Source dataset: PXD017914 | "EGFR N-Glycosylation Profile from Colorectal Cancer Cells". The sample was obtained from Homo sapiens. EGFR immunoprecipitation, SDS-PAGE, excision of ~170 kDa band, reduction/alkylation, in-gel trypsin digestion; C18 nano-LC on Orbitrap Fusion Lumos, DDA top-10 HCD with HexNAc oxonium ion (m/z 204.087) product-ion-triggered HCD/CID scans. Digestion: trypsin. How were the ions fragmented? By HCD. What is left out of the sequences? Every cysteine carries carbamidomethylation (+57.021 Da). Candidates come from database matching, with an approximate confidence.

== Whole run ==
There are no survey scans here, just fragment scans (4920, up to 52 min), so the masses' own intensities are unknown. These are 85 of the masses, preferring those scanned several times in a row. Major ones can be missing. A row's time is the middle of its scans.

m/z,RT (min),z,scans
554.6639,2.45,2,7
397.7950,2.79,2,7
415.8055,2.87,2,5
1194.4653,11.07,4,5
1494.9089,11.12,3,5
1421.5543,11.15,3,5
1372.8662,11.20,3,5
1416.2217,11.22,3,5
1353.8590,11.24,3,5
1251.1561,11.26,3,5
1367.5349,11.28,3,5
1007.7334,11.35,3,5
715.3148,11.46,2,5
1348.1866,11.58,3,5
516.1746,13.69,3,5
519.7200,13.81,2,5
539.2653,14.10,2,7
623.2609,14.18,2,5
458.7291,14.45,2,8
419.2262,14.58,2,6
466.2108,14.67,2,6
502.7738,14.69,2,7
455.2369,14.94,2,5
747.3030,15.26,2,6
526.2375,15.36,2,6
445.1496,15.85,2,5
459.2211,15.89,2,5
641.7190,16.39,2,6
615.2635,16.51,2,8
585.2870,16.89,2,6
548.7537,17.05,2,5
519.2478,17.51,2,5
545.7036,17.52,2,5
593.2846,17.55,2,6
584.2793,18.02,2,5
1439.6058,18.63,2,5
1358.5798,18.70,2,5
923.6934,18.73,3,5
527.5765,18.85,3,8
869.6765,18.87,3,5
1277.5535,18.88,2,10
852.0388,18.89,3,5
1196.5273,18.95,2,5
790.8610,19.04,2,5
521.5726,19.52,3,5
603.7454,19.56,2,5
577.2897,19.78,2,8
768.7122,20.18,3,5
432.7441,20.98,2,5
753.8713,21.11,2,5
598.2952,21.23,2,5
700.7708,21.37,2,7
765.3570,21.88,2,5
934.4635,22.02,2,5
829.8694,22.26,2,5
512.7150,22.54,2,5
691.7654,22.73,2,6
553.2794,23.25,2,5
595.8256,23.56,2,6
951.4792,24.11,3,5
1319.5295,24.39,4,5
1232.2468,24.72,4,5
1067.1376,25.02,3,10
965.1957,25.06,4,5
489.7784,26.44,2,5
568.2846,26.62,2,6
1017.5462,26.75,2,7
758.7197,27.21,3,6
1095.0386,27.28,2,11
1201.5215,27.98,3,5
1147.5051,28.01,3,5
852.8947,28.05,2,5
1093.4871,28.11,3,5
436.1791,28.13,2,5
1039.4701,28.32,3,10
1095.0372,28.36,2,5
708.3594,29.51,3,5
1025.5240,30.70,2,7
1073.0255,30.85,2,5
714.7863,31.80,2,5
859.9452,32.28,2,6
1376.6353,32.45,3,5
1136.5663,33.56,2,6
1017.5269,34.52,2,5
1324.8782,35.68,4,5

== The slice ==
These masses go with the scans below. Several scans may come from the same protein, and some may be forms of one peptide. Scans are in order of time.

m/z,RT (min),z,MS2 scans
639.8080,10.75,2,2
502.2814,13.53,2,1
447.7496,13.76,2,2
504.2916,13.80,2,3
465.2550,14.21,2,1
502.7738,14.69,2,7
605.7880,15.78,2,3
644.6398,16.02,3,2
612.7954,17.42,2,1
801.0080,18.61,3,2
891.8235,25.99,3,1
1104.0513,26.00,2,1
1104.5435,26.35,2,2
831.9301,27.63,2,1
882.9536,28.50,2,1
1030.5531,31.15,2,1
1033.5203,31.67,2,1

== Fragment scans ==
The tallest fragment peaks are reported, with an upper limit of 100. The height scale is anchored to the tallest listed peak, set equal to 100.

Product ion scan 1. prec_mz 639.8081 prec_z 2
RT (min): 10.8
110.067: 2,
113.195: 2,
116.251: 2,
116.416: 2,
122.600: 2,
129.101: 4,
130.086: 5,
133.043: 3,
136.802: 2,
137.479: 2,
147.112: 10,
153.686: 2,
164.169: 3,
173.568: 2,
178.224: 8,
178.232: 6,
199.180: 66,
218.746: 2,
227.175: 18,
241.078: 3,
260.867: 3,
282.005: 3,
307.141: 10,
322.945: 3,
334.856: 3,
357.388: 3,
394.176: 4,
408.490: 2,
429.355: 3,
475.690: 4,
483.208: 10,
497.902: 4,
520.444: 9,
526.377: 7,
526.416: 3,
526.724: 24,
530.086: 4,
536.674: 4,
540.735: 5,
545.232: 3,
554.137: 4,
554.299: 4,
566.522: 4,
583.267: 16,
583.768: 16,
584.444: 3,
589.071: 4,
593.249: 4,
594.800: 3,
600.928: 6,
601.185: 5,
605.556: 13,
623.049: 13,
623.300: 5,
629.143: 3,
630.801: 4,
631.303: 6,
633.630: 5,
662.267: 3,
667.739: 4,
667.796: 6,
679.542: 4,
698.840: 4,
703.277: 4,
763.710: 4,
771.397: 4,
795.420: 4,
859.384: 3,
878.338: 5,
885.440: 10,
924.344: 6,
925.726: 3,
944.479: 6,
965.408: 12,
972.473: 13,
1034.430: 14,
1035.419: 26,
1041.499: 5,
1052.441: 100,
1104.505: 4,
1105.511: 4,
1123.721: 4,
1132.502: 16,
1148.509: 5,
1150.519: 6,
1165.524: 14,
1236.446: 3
Fragment assignments:
mz,ion
147.112,y1+ +K
307.141,y2+ +C
394.176,y3+ +S
965.408,y8+
483.208,y8++
1052.441,y9+ +S
526.724,y9++
1165.524,y10+ +I
583.267,y10++
227.175,b2+ +II
771.397,b7+
885.440,b8+ +N
972.473,b9+ +S
1132.502,b10+ +C
129.101,y1-H2O+
130.086,y1-NH3+
1034.430,y9-H2O+
1035.419,y9-NH3+
199.180,a2+
944.479,a9+
1104.505,a10+
630.801,p-H2O++
133.043,imm. C(cam)
583.768,y10++ isotope
631.303,p-H2O++ isotope
1105.511,a10+ isotope
Call: IISN[Deamidated]RGENSCK
Estimated probability: 75%
Alternatives: IISNRGEN[Deamidated]SCK 10%; anything else 15%
Too few site-determining ions to place the modification firmly.

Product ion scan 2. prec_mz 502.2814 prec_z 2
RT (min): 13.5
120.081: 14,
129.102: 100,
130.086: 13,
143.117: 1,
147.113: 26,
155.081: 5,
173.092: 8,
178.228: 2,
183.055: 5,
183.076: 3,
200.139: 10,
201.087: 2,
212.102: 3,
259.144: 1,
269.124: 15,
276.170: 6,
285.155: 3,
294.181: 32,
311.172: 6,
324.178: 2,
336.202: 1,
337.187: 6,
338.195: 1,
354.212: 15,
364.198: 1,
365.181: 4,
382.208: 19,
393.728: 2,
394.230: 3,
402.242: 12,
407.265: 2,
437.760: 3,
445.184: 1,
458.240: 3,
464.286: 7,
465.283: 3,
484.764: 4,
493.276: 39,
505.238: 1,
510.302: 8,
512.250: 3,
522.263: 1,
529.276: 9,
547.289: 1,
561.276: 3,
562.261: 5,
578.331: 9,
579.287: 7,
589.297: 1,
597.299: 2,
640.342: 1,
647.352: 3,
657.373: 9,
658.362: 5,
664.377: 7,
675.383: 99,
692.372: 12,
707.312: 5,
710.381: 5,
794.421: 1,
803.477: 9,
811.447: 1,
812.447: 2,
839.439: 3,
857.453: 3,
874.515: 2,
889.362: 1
Fragment assignments:
mz,ion
147.113,y1+ +K
294.181,y2+ +F
407.265,y3+ +I
464.286,y4+ +G
578.331,y5+ +N
675.383,y6+ +P
338.195,y6++
803.477,y7+ +K
402.242,y7++
874.515,y8+ +A
437.760,y8++
201.087,b2+ +EA
597.299,b6+
710.381,b7+ +I
857.453,b8+ +F
129.102,y1-H2O+
130.086,y1-NH3+
276.170,y2-H2O+
658.362,y6-NH3+
393.728,y7-NH3++
183.076,b2-H2O+
311.172,b3-H2O+
522.263,b5-H2O+
579.287,b6-H2O+
692.372,b7-H2O+
839.439,b8-H2O+
173.092,a2+
493.276,p-H2O++
200.139,internal AK
212.102,internal PN
269.124,internal PNG
285.155,internal NGI
382.208,internal PNGI
529.276,internal PNGIF
120.081,imm. F
Call: EAKPNGIFK
Estimated probability: 99%
Alternatives: nothing close

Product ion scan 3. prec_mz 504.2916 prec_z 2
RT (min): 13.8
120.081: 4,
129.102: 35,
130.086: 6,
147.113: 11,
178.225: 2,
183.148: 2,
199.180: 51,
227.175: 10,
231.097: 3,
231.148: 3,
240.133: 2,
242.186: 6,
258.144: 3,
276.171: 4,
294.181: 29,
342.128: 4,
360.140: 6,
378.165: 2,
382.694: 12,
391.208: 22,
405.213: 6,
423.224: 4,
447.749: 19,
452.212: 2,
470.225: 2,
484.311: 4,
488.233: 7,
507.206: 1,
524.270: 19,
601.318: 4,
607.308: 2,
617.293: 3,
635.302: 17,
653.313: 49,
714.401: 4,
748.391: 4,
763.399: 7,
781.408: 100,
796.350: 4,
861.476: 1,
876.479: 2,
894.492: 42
Fragment assignments:
mz,ion
147.113,y1+ +K
294.181,y2+ +F
423.224,y3+ +E
524.270,y4+ +T
653.313,y5+ +E
781.408,y6+ +K
391.208,y6++
894.492,y7+ +L
447.749,y7++
227.175,b2+ +IL
484.311,b4+ +KE
714.401,b6+ +TE
861.476,b7+ +F
129.102,y1-H2O+
130.086,y1-NH3+
276.171,y2-H2O+
405.213,y3-H2O+
635.302,y5-H2O+
763.399,y6-H2O+
382.694,y6-NH3++
876.479,y7-H2O+
199.180,a2+
231.097,internal ET
240.133,internal KE-H2O
242.186,internal LK
258.144,internal KE
342.128,internal ETE-H2O
360.140,internal ETE
378.165,internal TEF
488.233,internal KETE
507.206,internal ETEF
120.081,imm. F
Call: ILKETEFK
Estimated probability: 99%
Alternatives: nothing close

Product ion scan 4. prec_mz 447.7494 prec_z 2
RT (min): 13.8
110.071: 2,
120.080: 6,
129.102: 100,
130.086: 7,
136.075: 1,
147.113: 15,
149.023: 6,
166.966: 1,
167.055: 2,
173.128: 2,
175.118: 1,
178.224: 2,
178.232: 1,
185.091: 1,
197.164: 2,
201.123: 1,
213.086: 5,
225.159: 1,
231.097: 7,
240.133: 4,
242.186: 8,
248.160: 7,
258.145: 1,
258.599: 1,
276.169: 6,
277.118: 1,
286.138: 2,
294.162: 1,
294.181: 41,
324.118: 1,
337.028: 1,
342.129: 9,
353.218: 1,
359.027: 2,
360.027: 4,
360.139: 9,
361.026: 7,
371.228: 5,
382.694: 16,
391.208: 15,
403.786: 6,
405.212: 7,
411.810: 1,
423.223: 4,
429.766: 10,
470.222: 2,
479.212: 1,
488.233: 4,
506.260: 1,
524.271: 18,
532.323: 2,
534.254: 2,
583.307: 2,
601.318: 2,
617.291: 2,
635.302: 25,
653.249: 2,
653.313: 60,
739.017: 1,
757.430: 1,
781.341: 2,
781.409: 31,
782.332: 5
Against scan 3, the neutral mass is about 113.08 Da lighter. Shared peaks include scan 3's y1+, y2+, y3+, y4+, y5+, y6+ and y6++. Shifted by that mass: that scan's b4+ to 371.228 (b3+ here), b6+ to 601.318 (b5+ here).
Fragment assignments:
mz,ion
147.113,y1+ +K
294.181,y2+ +F
423.223,y3+ +E
524.271,y4+ +T
653.313,y5+ +E
781.409,y6+ +K
391.208,y6++
242.186,b2+ +LK
371.228,b3+ +E
601.318,b5+ +TE
129.102,y1-H2O+
130.086,y1-NH3+
276.169,y2-H2O+
405.212,y3-H2O+
506.260,y4-H2O+
635.302,y5-H2O+
382.694,y6-NH3++
225.159,b2-NH3+
353.218,b3-H2O+
583.307,b5-H2O+
213.086,internal ET-H2O
231.097,internal ET
240.133,internal KE-H2O
258.145,internal KE
277.118,internal EF
342.129,internal ETE-H2O
360.139,internal ETE
488.233,internal KETE
120.080,imm. F
Call: LKETEFK
Estimated probability: 99%
Alternatives: nothing close

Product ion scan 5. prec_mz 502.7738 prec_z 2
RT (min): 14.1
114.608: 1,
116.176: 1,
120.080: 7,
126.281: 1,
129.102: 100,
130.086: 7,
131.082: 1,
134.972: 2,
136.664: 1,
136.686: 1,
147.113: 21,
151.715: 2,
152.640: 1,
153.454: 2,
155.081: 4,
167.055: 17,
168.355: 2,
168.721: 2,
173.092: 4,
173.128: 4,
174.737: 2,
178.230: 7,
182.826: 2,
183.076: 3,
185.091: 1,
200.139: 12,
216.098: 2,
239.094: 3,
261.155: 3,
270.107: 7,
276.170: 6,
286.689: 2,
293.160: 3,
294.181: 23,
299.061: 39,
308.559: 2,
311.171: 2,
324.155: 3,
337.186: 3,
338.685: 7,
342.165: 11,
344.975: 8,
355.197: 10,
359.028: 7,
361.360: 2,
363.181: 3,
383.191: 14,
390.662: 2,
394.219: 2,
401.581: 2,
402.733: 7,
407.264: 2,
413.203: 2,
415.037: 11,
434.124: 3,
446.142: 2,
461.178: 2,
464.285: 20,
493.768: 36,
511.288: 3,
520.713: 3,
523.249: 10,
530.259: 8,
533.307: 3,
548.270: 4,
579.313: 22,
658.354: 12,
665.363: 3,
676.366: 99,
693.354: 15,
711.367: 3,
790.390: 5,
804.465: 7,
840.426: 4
Against scan 2, the neutral mass is about 0.98 Da heavier. Shared peaks include that scan's y1+, y2+, y3+ and y4+. Moved by the same mass, divided by the ion's charge: scan 2's b7+ to 711.367, y5+ to 579.313, y6+ to 676.366, y6++ to 338.685, y7+ to 804.465.
Fragment assignments:
mz,ion
147.113,y1+ +K
294.181,y2+ +F
407.264,y3+ +I
464.285,y4+ +G
579.313,y5+ +N[Deamidated]
676.366,y6+ +P
338.685,y6++
804.465,y7+ +K
402.733,y7++
711.367,b7+
129.102,y1-H2O+
130.086,y1-NH3+
276.170,y2-H2O+
394.219,y7-NH3++
183.076,b2-H2O+
311.171,b3-H2O+
523.249,b5-H2O+
693.354,b7-H2O+
840.426,b8-H2O+
173.092,a2+
493.768,p-H2O++
200.139,internal AK
270.107,internal PN[Deamidated]G
383.191,internal PN[Deamidated]GI
530.259,internal PN[Deamidated]GIF
120.080,imm. F
Call: EAKPN[Deamidated]GIFK
Estimated probability: 99%
Alternatives: nothing close

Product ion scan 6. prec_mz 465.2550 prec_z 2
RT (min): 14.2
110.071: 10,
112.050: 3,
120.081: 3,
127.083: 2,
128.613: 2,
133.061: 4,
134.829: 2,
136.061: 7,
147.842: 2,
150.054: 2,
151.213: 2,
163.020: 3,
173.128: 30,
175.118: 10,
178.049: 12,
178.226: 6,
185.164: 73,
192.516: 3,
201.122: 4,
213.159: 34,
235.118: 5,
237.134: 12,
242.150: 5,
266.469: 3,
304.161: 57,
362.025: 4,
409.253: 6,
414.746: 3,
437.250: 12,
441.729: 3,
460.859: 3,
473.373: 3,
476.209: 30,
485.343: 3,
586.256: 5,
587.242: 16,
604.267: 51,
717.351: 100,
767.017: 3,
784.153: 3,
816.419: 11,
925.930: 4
Fragment assignments:
mz,ion
175.118,y1+ +R
304.161,y2+ +E
476.209,y4+ +GD
604.267,y5+ +Q
717.351,y6+ +I
816.419,y7+ +V
213.159,b2+ +LV
586.256,y5-H2O+
587.242,y5-NH3+
185.164,a2+
242.150,internal IQ
Call: LVIQGDER
Estimated probability: 99%
Alternatives: nothing close

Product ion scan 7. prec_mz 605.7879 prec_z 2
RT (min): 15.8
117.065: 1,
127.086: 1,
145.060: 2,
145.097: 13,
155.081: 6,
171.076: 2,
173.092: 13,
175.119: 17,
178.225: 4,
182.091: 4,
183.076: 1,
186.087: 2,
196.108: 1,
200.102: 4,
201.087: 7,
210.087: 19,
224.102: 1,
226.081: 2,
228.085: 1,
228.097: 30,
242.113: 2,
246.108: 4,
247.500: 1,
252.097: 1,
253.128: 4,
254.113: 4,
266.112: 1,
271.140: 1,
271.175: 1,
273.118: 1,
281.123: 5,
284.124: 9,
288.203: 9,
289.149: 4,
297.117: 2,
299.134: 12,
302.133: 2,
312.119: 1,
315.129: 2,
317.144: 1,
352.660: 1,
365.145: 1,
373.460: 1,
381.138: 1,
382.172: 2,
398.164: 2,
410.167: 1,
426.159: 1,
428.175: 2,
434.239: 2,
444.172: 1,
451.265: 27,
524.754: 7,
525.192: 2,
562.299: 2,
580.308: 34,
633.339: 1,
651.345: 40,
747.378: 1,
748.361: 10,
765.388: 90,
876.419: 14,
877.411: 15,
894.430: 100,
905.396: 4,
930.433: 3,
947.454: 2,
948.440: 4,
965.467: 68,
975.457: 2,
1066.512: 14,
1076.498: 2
Fragment assignments:
mz,ion
175.119,y1+ +R
288.203,y2+ +L
451.265,y3+ +Y
580.308,y4+ +E
651.345,y5+ +A
765.388,y6+ +N
894.430,y7+ +E
965.467,y8+ +A
1066.512,y9+ +T
145.060,b2+ +GS
246.108,b3+ +T
317.144,b4+ +A
271.175,y2-NH3+
434.239,y3-NH3+
562.299,y4-H2O+
633.339,y5-H2O+
747.378,y6-H2O+
748.361,y6-NH3+
876.419,y7-H2O+
877.411,y7-NH3+
947.454,y8-H2O+
948.440,y8-NH3+
524.754,y9-H2O++
228.097,b3-H2O+
299.134,b4-H2O+
428.175,b5-H2O+
117.065,a2+
289.149,a4+
145.097,internal TA-CO
155.081,internal TA-H2O
173.092,internal TA
183.076,internal AE-H2O
186.087,internal NA
201.087,internal AE
284.124,internal TAE-H2O
297.117,internal AEN-H2O
302.133,internal TAE
315.129,internal AEN
444.172,internal ENAE
Call: GSTAENAEYLR
Estimated probability: 99%
Alternatives: nothing close

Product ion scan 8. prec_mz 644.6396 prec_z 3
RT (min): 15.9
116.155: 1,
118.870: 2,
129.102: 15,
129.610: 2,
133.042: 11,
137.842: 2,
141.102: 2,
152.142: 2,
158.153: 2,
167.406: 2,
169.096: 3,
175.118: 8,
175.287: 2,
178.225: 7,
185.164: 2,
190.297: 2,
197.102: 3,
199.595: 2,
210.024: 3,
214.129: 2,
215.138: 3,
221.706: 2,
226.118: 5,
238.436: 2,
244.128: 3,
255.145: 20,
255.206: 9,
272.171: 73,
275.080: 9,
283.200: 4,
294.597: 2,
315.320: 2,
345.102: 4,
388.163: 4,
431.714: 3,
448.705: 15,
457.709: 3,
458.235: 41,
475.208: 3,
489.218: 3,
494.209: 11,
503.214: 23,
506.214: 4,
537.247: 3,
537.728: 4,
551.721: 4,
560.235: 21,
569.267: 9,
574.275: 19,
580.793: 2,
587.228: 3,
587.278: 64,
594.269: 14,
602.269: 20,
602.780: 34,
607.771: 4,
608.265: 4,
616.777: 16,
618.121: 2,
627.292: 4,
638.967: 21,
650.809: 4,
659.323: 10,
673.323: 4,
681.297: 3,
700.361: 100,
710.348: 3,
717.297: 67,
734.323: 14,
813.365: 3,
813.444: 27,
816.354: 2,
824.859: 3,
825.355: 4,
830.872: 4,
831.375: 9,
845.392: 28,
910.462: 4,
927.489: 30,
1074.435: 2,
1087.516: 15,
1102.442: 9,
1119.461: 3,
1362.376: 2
Fragment assignments:
mz,ion
175.118,y1+ +R
272.171,y2+ +P
458.235,y4+ +GE
587.278,y5+ +E
700.361,y6+ +L
813.444,y7+ +L
927.489,y8+ +N
1087.516,y9+ +C
214.129,b2+ +GR
602.269,b5+ +ECV
717.297,b6+ +D
845.392,b7+ +K
503.214,b8++ +C
1119.461,b9+ +N
560.235,b9++
616.777,b10++ +L
673.323,b11++ +L
830.872,b14++ +EGE
255.145,y2-NH3+
569.267,y5-H2O+
910.462,y8-NH3+
197.102,b2-NH3+
494.209,b8-H2O++
1102.442,b9-NH3+
551.721,b9-NH3++
607.771,b10-H2O++
608.265,b10-NH3++
574.275,a5+
638.967,p-NH3+++
244.128,internal DK
275.080,internal CN
388.163,internal CNL
133.042,imm. C(cam)
Call: GRECVDKCNLLEGEPR
Estimated probability: 99%
Alternatives: nothing close

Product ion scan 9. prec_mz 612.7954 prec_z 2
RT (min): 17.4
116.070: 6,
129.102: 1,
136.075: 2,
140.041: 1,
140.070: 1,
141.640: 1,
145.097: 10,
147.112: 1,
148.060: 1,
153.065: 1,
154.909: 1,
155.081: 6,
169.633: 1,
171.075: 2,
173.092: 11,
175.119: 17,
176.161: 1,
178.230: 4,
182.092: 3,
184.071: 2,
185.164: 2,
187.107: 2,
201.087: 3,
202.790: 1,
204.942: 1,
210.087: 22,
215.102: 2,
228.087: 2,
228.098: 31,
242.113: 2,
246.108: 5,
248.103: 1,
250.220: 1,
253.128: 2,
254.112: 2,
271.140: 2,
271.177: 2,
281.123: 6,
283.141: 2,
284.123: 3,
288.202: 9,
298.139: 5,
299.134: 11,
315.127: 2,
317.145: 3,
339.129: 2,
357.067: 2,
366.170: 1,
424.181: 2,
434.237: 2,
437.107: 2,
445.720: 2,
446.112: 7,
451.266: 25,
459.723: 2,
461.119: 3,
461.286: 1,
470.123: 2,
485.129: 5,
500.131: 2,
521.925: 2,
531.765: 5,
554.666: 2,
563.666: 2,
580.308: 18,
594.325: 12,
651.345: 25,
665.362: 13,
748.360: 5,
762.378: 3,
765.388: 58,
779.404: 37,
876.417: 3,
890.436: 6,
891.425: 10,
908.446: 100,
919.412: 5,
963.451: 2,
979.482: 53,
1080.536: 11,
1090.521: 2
Relative to scan 7, the neutral mass is about 14.01 Da heavier. The peaks in common include that scan's b3+, b4+, y1+, y2+, y3+, y4+, y5+ and y6+. Shifted by that mass: that scan's y7+ to 908.446, y8+ to 979.482, y9+ to 1080.536.
Fragment assignments:
mz,ion
175.119,y1+ +R
288.202,y2+ +L
451.266,y3+ +Y
580.308,y4+ +E
651.345,y5+ +A
765.388,y6+ +N
908.446,y7+ +E[Methyl]
979.482,y8+ +A
1080.536,y9+ +T
246.108,b3+ +GST
317.145,b4+ +A
271.177,y2-NH3+
434.237,y3-NH3+
748.360,y6-NH3+
890.436,y7-H2O+
891.425,y7-NH3+
445.720,y7-H2O++
531.765,y9-H2O++
228.098,b3-H2O+
299.134,b4-H2O+
145.097,internal TA-CO
155.081,internal TA-H2O
173.092,internal TA
187.107,internal AE[Methyl]-CO
201.087,internal AE
215.102,internal AE[Methyl]
315.127,internal NAE
136.075,imm. Y
Call: GSTAE[Methyl]NAEYLR
Estimated probability: 65%
Alternatives: GSTAENAE[Methyl]YLR 20%
Too few site-determining ions to place the modification firmly.

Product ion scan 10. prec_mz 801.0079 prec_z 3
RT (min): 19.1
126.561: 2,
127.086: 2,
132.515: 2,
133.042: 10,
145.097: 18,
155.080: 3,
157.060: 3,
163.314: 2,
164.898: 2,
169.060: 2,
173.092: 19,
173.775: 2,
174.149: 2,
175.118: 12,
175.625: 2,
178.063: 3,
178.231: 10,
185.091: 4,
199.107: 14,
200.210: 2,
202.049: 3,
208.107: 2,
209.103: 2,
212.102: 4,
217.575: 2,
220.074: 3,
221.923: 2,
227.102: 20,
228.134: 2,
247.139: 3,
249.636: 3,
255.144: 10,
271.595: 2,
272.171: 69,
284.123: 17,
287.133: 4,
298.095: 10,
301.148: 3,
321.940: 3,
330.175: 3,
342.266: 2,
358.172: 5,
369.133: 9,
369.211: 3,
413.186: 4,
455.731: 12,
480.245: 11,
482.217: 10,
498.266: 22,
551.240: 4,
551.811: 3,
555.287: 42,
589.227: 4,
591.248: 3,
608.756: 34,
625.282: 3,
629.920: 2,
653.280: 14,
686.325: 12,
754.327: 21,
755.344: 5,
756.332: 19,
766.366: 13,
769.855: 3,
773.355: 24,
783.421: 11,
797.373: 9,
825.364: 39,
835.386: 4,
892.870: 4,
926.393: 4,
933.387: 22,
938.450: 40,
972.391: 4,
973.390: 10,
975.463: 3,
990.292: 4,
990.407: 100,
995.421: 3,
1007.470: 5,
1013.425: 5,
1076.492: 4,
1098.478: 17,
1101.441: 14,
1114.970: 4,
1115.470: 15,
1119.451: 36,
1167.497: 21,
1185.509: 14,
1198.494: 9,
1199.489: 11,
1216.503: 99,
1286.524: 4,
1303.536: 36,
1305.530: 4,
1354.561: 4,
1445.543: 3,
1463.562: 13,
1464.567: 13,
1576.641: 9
Fragment assignments:
mz,ion
175.118,y1+ +R
272.171,y2+ +P
498.266,y4+ +PE
249.636,y4++
555.287,y5+ +G
773.355,y6+ +W[Dioxidation]
933.387,y7+ +C
990.407,y8+ +G
1119.451,y9+ +E
1216.503,y10+ +P
608.756,y10++
1303.536,y11+ +S
1463.562,y12+ +C
1576.641,y13+ +L
892.870,y15++ +HA
1114.970,y19++
173.092,b2+ +AT
358.172,b4+ +GQ
754.327,b7+ +VCH
825.364,b8+ +A
413.186,b8++
938.450,b9+ +L
1098.478,b10+ +C
1185.509,b11+ +S
255.144,y2-NH3+
755.344,y6-H2O+
756.332,y6-NH3+
972.391,y8-H2O+
973.390,y8-NH3+
1101.441,y9-H2O+
1198.494,y10-H2O+
1445.543,y12-H2O+
1013.425,y17-H2O++
155.080,b2-H2O+
212.102,b3-H2O+
1167.497,b11-H2O+
145.097,a2+
330.175,a4+
797.373,a8+
185.091,internal SP
199.107,internal PE-CO
209.103,internal HA
227.102,internal PE
228.134,internal QV
284.123,internal PEG
287.133,internal TGQ
298.095,internal CH
369.133,internal CHA
482.217,internal CHAL
133.042,imm. C(cam)
1199.489,y10-H2O+ isotope
1464.567,y12+ isotope
Call: ATGQVCHALCSPEGCW[Dioxidation]GPEPR
Estimated probability: 90%
Alternatives: nothing close

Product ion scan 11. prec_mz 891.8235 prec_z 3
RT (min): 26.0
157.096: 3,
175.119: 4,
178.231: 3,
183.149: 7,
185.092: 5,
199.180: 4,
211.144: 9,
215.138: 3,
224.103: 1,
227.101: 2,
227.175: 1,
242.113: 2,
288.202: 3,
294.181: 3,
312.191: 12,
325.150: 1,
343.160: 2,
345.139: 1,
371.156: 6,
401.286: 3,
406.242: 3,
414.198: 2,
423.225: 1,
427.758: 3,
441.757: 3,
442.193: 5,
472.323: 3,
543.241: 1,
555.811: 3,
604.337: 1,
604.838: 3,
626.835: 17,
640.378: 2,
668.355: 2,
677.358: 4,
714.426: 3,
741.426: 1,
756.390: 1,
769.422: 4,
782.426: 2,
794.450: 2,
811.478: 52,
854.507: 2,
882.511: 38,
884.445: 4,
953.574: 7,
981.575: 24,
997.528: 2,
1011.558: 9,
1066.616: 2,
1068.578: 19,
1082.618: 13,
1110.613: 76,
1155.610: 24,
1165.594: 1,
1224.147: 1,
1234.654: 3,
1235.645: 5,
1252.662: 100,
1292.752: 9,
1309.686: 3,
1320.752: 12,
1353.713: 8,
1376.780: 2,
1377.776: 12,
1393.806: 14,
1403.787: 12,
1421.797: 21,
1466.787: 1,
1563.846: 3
Fragment assignments:
mz,ion
175.119,y1+ +R
288.202,y2+ +L
401.286,y3+ +L
472.323,y4+ +A
714.426,y6+ +NQ
811.478,y7+ +P
406.242,y7++
1011.558,y9+ +EA
1068.578,y10+ +G
1155.610,y11+ +S
1252.662,y12+ +P
626.835,y12++
1353.713,y13+ +T
677.358,y13++
1466.787,y14+ +L
1563.846,y15+ +P
782.426,y15++
1224.147,y22++
227.175,b2+ +LL
640.378,b5+ +QER
769.422,b6+ +E
882.511,b7+ +L
441.757,b7++
981.575,b8+ +V
1110.613,b9+ +E
555.811,b9++
604.337,b10++ +P
1320.752,b11+ +L
1421.797,b12+ +T
794.450,y7-NH3+
1234.654,y12-H2O+
1235.645,y12-NH3+
668.355,y13-H2O++
1403.787,b12-H2O+
199.180,a2+
741.426,a6+
854.507,a7+
953.574,a8+
1082.618,a9+
1292.752,a11+
1393.806,a12+
157.096,internal PS-CO
183.149,internal PL-CO
185.092,internal PS
211.144,internal PL
215.138,internal LT
224.103,internal PSG-H2O
227.101,internal EP
242.113,internal PSG
294.181,internal PLT-H2O
312.191,internal PLT
343.160,internal TPSG
345.139,internal SGEA
371.156,internal PSGE
442.193,internal PSGEA
Call: LLQERELVEPLTPSGEAPNQALLR
Estimated probability: 99%
Alternatives: nothing close

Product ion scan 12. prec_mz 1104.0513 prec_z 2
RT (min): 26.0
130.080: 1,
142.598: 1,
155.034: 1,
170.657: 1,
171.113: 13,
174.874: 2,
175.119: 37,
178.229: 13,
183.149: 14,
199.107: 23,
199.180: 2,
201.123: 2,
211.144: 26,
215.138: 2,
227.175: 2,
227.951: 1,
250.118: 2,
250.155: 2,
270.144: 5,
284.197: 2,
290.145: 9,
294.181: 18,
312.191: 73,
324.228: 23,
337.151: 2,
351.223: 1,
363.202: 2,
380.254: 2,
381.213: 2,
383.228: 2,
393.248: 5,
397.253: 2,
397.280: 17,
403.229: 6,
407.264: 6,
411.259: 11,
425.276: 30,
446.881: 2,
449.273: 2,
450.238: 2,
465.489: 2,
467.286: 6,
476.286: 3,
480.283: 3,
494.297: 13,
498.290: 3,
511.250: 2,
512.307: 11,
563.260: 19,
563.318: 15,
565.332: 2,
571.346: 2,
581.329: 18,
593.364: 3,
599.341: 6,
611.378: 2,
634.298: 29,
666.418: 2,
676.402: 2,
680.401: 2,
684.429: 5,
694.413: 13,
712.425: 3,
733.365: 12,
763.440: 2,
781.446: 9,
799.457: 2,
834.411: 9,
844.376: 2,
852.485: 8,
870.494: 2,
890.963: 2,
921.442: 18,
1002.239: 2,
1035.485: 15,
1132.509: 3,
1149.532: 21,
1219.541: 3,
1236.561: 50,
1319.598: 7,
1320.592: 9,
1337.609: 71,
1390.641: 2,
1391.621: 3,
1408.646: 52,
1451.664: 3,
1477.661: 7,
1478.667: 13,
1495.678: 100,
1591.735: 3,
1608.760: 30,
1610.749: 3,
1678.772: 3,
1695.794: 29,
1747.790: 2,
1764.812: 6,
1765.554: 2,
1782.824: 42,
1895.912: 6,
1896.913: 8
Fragment assignments:
mz,ion
175.119,y1+ +R
290.145,y2+ +D
403.229,y3+ +I
563.260,y4+ +C
634.298,y5+ +A
733.365,y6+ +V
834.411,y7+ +T
921.442,y8+ +S
1035.485,y9+ +N
1149.532,y10+ +N
1236.561,y11+ +S
1337.609,y12+ +T
1408.646,y13+ +A
1495.678,y14+ +S
1608.760,y15+ +L
1695.794,y16+ +S
1782.824,y17+ +S
1895.912,y18+ +L
199.107,b2+ +TP
312.191,b3+ +L
425.276,b4+ +L
512.307,b5+ +S
599.341,b6+ +S
712.425,b7+ +L
799.457,b8+ +S
870.494,b9+ +A
1132.509,y10-NH3+
1219.541,y11-NH3+
1319.598,y12-H2O+
1320.592,y12-NH3+
1390.641,y13-H2O+
1391.621,y13-NH3+
1477.661,y14-H2O+
1591.735,y15-NH3+
1678.772,y16-NH3+
1764.812,y17-H2O+
294.181,b3-H2O+
407.264,b4-H2O+
494.297,b5-H2O+
581.329,b6-H2O+
694.413,b7-H2O+
781.446,b8-H2O+
852.485,b9-H2O+
171.113,a2+
284.197,a3+
397.280,a4+
571.346,a6+
684.429,a7+
183.149,internal PL-CO
199.180,internal LL-CO
201.123,internal LS
211.144,internal PL
227.175,internal LL
324.228,internal PLL
411.259,internal PLLS
498.290,internal PLLSS
611.378,internal PLLSSL
1478.667,y14-H2O+ isotope
1896.913,y18+ isotope
Call: TPLLSSLSATSNNSTVACIDR
Estimated probability: 99%
Alternatives: nothing close

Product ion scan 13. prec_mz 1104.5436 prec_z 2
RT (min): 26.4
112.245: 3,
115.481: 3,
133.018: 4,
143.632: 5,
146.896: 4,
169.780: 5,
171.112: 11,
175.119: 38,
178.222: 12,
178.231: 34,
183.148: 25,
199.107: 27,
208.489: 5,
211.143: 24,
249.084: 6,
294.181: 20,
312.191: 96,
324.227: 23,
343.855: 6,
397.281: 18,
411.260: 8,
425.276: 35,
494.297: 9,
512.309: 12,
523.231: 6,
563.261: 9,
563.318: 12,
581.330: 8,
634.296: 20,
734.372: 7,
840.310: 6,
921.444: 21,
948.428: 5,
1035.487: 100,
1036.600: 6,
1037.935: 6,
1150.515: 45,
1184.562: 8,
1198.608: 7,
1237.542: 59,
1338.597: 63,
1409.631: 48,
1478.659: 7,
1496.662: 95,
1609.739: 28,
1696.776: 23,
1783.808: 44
Relative to scan 12, this peptide measures about 0.98 Da heavier. Shared peaks include scan 12's b3+, b4+, b5+, y1+, y4+, y5+, y8+ and y9+. Shifted by that mass: scan 12's y10+ to 1150.515, y11+ to 1237.542, y12+ to 1338.597, y13+ to 1409.631, y14+ to 1496.662.
Fragment assignments:
mz,ion
175.119,y1+ +R
563.261,y4+ +CID
634.296,y5+ +A
921.444,y8+ +STV
1035.487,y9+ +N
1150.515,y10+ +N[Deamidated]
1237.542,y11+ +S
1338.597,y12+ +T
1409.631,y13+ +A
1496.662,y14+ +S
1609.739,y15+ +L
1696.776,y16+ +S
1783.808,y17+ +S
199.107,b2+ +TP
312.191,b3+ +L
425.276,b4+ +L
512.309,b5+ +S
1478.659,y14-H2O+
294.181,b3-H2O+
494.297,b5-H2O+
581.330,b6-H2O+
171.112,a2+
397.281,a4+
183.148,internal PL-CO
211.143,internal PL
324.227,internal PLL
411.260,internal PLLS
Call: TPLLSSLSATSN[Deamidated]NSTVACIDR
Estimated probability: 98%
Alternatives: nothing close

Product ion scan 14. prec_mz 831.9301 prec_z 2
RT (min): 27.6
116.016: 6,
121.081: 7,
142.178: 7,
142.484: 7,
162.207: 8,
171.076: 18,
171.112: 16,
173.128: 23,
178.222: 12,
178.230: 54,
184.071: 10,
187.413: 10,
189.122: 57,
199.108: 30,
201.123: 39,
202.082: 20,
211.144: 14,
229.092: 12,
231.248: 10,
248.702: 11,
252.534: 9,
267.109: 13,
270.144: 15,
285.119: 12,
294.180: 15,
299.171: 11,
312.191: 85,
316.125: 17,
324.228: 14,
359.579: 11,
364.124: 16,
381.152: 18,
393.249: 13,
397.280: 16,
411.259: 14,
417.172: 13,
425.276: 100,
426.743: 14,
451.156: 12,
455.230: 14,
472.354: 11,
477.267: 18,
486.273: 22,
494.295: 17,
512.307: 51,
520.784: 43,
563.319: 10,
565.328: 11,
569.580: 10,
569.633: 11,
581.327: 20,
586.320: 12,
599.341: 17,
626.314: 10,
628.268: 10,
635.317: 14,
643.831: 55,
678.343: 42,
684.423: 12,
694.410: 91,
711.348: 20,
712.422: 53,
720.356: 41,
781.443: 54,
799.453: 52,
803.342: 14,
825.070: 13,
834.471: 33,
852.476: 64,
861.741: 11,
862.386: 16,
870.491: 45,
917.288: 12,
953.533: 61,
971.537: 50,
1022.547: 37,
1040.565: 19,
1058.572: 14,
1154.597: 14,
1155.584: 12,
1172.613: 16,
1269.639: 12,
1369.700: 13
Against scan 12, the neutral mass is about 544.24 Da lighter. The peaks in common include scan 12's b2+, b3+, b4+, b5+, b6+, b7+, b8+ and b9+. Shifted by that mass: scan 12's y6+ to 189.122 (y2+ here).
Fragment assignments:
mz,ion
189.122,y2+ +VA
199.108,b2+ +TP
312.191,b3+ +L
425.276,b4+ +L
512.307,b5+ +S
599.341,b6+ +S
712.422,b7+ +L
799.453,b8+ +S
870.491,b9+ +A
971.537,b10+ +T
1058.572,b11+ +S
1172.613,b12+ +N
294.180,b3-H2O+
494.295,b5-H2O+
581.327,b6-H2O+
694.410,b7-H2O+
781.443,b8-H2O+
852.476,b9-H2O+
953.533,b10-H2O+
1040.565,b11-H2O+
1154.597,b12-H2O+
1155.584,b12-NH3+
1269.639,b13-NH3+
171.112,a2+
397.280,a4+
684.423,a7+
173.128,internal LS-CO
184.071,internal SN-H2O
201.123,internal LS
202.082,internal SN
211.144,internal PL
229.092,internal NN
316.125,internal SNN
324.228,internal PLL
411.259,internal PLLS
417.172,internal TSNN
Call: TPLLSSLSATSNNSTVA
Estimated probability: 99%
Alternatives: nothing close

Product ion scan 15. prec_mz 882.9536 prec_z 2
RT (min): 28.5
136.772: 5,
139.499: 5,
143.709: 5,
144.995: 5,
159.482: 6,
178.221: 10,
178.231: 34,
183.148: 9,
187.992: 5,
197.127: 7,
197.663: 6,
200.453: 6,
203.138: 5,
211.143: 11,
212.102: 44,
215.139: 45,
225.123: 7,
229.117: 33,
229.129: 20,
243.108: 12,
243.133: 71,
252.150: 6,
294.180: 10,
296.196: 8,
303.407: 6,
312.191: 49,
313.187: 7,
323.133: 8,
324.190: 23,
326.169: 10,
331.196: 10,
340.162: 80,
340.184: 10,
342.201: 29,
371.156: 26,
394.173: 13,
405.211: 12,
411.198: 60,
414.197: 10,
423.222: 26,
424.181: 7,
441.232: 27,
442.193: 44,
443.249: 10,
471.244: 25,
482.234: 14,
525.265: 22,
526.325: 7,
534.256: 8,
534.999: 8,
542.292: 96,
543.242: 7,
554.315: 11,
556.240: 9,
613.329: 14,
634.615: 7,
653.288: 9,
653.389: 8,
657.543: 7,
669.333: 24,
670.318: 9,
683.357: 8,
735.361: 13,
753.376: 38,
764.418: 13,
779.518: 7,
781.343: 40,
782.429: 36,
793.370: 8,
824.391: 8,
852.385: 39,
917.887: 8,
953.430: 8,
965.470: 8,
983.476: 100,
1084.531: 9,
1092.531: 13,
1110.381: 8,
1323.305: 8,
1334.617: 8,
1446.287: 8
Fragment assignments:
mz,ion
203.138,y2+ +AL
331.196,y3+ +Q
542.292,y5+ +PN
613.329,y6+ +A
983.476,y10+
1084.531,y11+ +T
243.133,b2+ +EL
342.201,b3+ +V
471.244,b4+ +E
782.429,b7+ +PLT
313.187,y3-H2O+
525.265,y5-NH3+
965.470,y10-H2O+
225.123,b2-H2O+
324.190,b3-H2O+
764.418,b7-H2O+
215.139,a2+
443.249,a4+
294.180,internal PLT-H2O
312.191,internal PLT
326.169,internal VEP
340.162,internal PNQ
340.184,internal EPL
371.156,internal PSGE
411.198,internal APNQ
441.232,internal EPLT
442.193,internal PSGEA
Call: ELVEPLTPSGEAPNQAL
Estimated probability: 99%
Alternatives: nothing close

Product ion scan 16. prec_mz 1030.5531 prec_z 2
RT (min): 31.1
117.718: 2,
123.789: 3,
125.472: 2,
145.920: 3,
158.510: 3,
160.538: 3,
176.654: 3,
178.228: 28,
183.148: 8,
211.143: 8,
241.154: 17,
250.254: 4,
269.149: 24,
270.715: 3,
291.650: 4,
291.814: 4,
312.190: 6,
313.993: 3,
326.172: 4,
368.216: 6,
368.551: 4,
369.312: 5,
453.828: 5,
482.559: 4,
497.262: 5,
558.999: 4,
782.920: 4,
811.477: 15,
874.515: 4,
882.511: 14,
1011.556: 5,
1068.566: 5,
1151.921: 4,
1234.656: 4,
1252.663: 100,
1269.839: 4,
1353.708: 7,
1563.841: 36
Compared with scan 11, the neutral mass is about 613.36 Da lighter. The peaks in common include scan 11's y7+, y9+, y10+, y12+, y13+ and y15+. Moved by the same mass: scan 11's b7+ to 269.149 (b2+ here), b8+ to 368.216 (b3+ here), b9+ to 497.262 (b4+ here).
Fragment assignments:
mz,ion
811.477,y7+
882.511,y8+ +A
1011.556,y9+ +E
1068.566,y10+ +G
1252.663,y12+ +PS
1353.708,y13+ +T
1563.841,y15+ +PL
269.149,b2+ +[Delta:H(2)C(2)]-EL
368.216,b3+ +V
497.262,b4+ +E
1234.656,y12-H2O+
241.154,a2+
183.148,internal PL-CO
211.143,internal PL
312.190,internal PLT
326.172,internal VEP
Call: [Delta:H(2)C(2)]-ELVEPLTPSGEAPNQALLR
Estimated probability: 90%
Alternatives: nothing close

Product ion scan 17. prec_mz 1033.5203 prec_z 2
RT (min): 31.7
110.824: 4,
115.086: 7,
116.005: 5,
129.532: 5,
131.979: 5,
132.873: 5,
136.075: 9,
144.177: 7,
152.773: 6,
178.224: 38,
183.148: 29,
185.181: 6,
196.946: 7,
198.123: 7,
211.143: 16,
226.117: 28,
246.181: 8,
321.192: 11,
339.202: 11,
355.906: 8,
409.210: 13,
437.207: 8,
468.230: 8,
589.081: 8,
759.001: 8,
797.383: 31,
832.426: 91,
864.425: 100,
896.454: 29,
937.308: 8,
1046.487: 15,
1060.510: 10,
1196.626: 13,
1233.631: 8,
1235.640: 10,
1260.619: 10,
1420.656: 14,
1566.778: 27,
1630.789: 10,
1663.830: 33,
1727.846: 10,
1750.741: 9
Fragment assignments:
mz,ion
246.181,y2+ +VK
409.210,y3+ +M[Dioxidation]
1046.487,y8+
1260.619,y10+ +TI
1420.656,y11+ +C
1630.789,y13+ +PI
1727.846,y14+ +P
864.425,y14++
211.143,b2+ +LP
339.202,b3+ +Q
1196.626,y10-CH4SO+
832.426,y14-CH4SO++
321.192,b3-H2O+
183.148,a2+
468.230,internal PPIC
136.075,imm. Y
Call: LPQPPICTIDVYM[Oxidation]IM[Dioxidation]VK
Estimated probability: 90%
Alternatives: nothing close

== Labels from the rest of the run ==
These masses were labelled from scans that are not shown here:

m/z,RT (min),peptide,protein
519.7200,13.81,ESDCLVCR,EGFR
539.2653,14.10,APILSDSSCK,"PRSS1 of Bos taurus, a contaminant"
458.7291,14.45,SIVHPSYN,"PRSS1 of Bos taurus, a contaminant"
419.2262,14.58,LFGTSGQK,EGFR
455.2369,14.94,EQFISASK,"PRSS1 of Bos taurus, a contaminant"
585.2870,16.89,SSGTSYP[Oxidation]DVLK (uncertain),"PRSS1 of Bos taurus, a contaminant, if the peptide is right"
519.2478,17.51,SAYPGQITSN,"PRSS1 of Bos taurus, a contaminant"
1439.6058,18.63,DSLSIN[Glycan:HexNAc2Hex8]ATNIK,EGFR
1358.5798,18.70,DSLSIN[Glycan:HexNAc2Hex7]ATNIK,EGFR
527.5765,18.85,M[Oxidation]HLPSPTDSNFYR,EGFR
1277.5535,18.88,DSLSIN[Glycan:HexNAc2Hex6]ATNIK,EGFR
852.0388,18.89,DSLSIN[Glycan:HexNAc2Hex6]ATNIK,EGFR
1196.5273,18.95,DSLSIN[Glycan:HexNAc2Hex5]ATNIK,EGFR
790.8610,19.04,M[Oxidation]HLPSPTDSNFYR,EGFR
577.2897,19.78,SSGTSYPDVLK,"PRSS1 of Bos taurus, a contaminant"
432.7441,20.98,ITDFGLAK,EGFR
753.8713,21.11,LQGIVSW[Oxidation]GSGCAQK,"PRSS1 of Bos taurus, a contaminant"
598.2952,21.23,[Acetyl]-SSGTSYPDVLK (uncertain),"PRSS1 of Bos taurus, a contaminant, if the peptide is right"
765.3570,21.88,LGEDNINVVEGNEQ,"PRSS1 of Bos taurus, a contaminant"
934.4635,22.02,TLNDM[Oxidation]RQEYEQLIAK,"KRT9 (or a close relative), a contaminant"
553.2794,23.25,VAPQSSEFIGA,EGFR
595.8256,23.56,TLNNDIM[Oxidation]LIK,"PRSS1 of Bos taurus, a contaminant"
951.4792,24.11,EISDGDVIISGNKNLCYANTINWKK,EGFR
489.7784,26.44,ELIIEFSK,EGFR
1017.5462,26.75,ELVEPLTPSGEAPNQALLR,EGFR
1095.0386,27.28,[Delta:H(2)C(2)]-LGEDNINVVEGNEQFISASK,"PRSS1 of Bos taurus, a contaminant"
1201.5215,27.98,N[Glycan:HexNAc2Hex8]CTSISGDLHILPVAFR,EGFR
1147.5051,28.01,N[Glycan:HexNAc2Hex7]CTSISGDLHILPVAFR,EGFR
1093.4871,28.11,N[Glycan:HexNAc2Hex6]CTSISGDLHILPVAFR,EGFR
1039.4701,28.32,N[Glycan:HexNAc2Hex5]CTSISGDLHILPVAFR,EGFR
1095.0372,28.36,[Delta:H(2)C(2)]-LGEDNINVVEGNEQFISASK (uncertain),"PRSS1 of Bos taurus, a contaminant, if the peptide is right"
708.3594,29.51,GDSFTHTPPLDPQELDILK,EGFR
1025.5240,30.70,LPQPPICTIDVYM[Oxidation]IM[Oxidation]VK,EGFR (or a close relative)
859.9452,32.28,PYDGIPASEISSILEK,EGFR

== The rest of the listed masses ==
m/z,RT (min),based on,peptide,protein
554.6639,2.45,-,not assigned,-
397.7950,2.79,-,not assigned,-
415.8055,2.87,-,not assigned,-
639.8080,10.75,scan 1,IISN[Deamidated]RGENSCK (site uncertain),EGFR
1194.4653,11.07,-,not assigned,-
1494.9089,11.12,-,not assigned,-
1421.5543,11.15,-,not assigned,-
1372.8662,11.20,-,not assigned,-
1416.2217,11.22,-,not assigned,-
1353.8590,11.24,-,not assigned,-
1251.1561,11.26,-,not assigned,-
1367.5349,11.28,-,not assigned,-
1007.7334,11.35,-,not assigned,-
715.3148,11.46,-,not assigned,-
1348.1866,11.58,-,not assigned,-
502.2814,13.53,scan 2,EAKPNGIFK,EGFR
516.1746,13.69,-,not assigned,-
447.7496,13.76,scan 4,LKETEFK,EGFR (or a close relative)
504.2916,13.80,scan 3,ILKETEFK,EGFR
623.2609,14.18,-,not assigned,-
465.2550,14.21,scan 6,LVIQGDER,EGFR
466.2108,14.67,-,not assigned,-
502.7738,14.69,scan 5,EAKPN[Deamidated]GIFK,EGFR
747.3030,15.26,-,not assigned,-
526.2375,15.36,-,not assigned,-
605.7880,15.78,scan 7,GSTAENAEYLR,EGFR
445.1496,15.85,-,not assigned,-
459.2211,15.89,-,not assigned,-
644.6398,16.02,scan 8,GRECVDKCNLLEGEPR,EGFR
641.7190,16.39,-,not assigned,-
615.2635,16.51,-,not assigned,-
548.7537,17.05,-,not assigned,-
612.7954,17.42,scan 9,GSTAE[Methyl]NAEYLR (site uncertain),EGFR
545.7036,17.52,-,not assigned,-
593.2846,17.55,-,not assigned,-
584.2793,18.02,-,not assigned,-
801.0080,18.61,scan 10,ATGQVCHALCSPEGCW[Dioxidation]GPEPR,EGFR
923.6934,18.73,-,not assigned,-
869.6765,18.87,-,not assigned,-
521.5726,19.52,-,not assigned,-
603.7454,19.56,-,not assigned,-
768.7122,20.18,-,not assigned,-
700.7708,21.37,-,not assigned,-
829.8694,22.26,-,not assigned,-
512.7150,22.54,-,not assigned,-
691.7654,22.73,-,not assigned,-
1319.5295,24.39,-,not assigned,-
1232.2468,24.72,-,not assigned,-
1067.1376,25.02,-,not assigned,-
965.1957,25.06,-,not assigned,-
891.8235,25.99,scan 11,LLQERELVEPLTPSGEAPNQALLR,EGFR
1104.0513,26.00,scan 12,TPLLSSLSATSNNSTVACIDR,EGFR
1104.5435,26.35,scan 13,TPLLSSLSATSN[Deamidated]NSTVACIDR,EGFR
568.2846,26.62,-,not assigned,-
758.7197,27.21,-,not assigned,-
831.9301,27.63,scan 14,TPLLSSLSATSNNSTVA,EGFR
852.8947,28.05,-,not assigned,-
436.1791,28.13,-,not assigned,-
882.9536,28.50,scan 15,ELVEPLTPSGEAPNQAL,EGFR
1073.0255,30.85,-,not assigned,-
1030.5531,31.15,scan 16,[Delta:H(2)C(2)]-ELVEPLTPSGEAPNQALLR,EGFR
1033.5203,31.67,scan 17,LPQPPICTIDVYM[Oxidation]IM[Dioxidation]VK,EGFR (or a close relative)
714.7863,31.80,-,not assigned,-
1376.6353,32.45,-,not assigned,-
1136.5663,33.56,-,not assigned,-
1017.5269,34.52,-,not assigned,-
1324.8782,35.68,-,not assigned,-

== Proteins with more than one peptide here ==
- Scans 1, 2, 3, 4, 5, 6, 7, 8, 9, 10, 11, 12, 13, 14, 15, 16 and 17: 14 peptides of Epidermal growth factor receptor (EGFR, P00533). These scans cover residues 490-521, 532-547, 682-713, 933-949, 979-986, 1032-1052 and 1180-1199 of its 1210 residues. 2 of the peptides could also come from a close relative.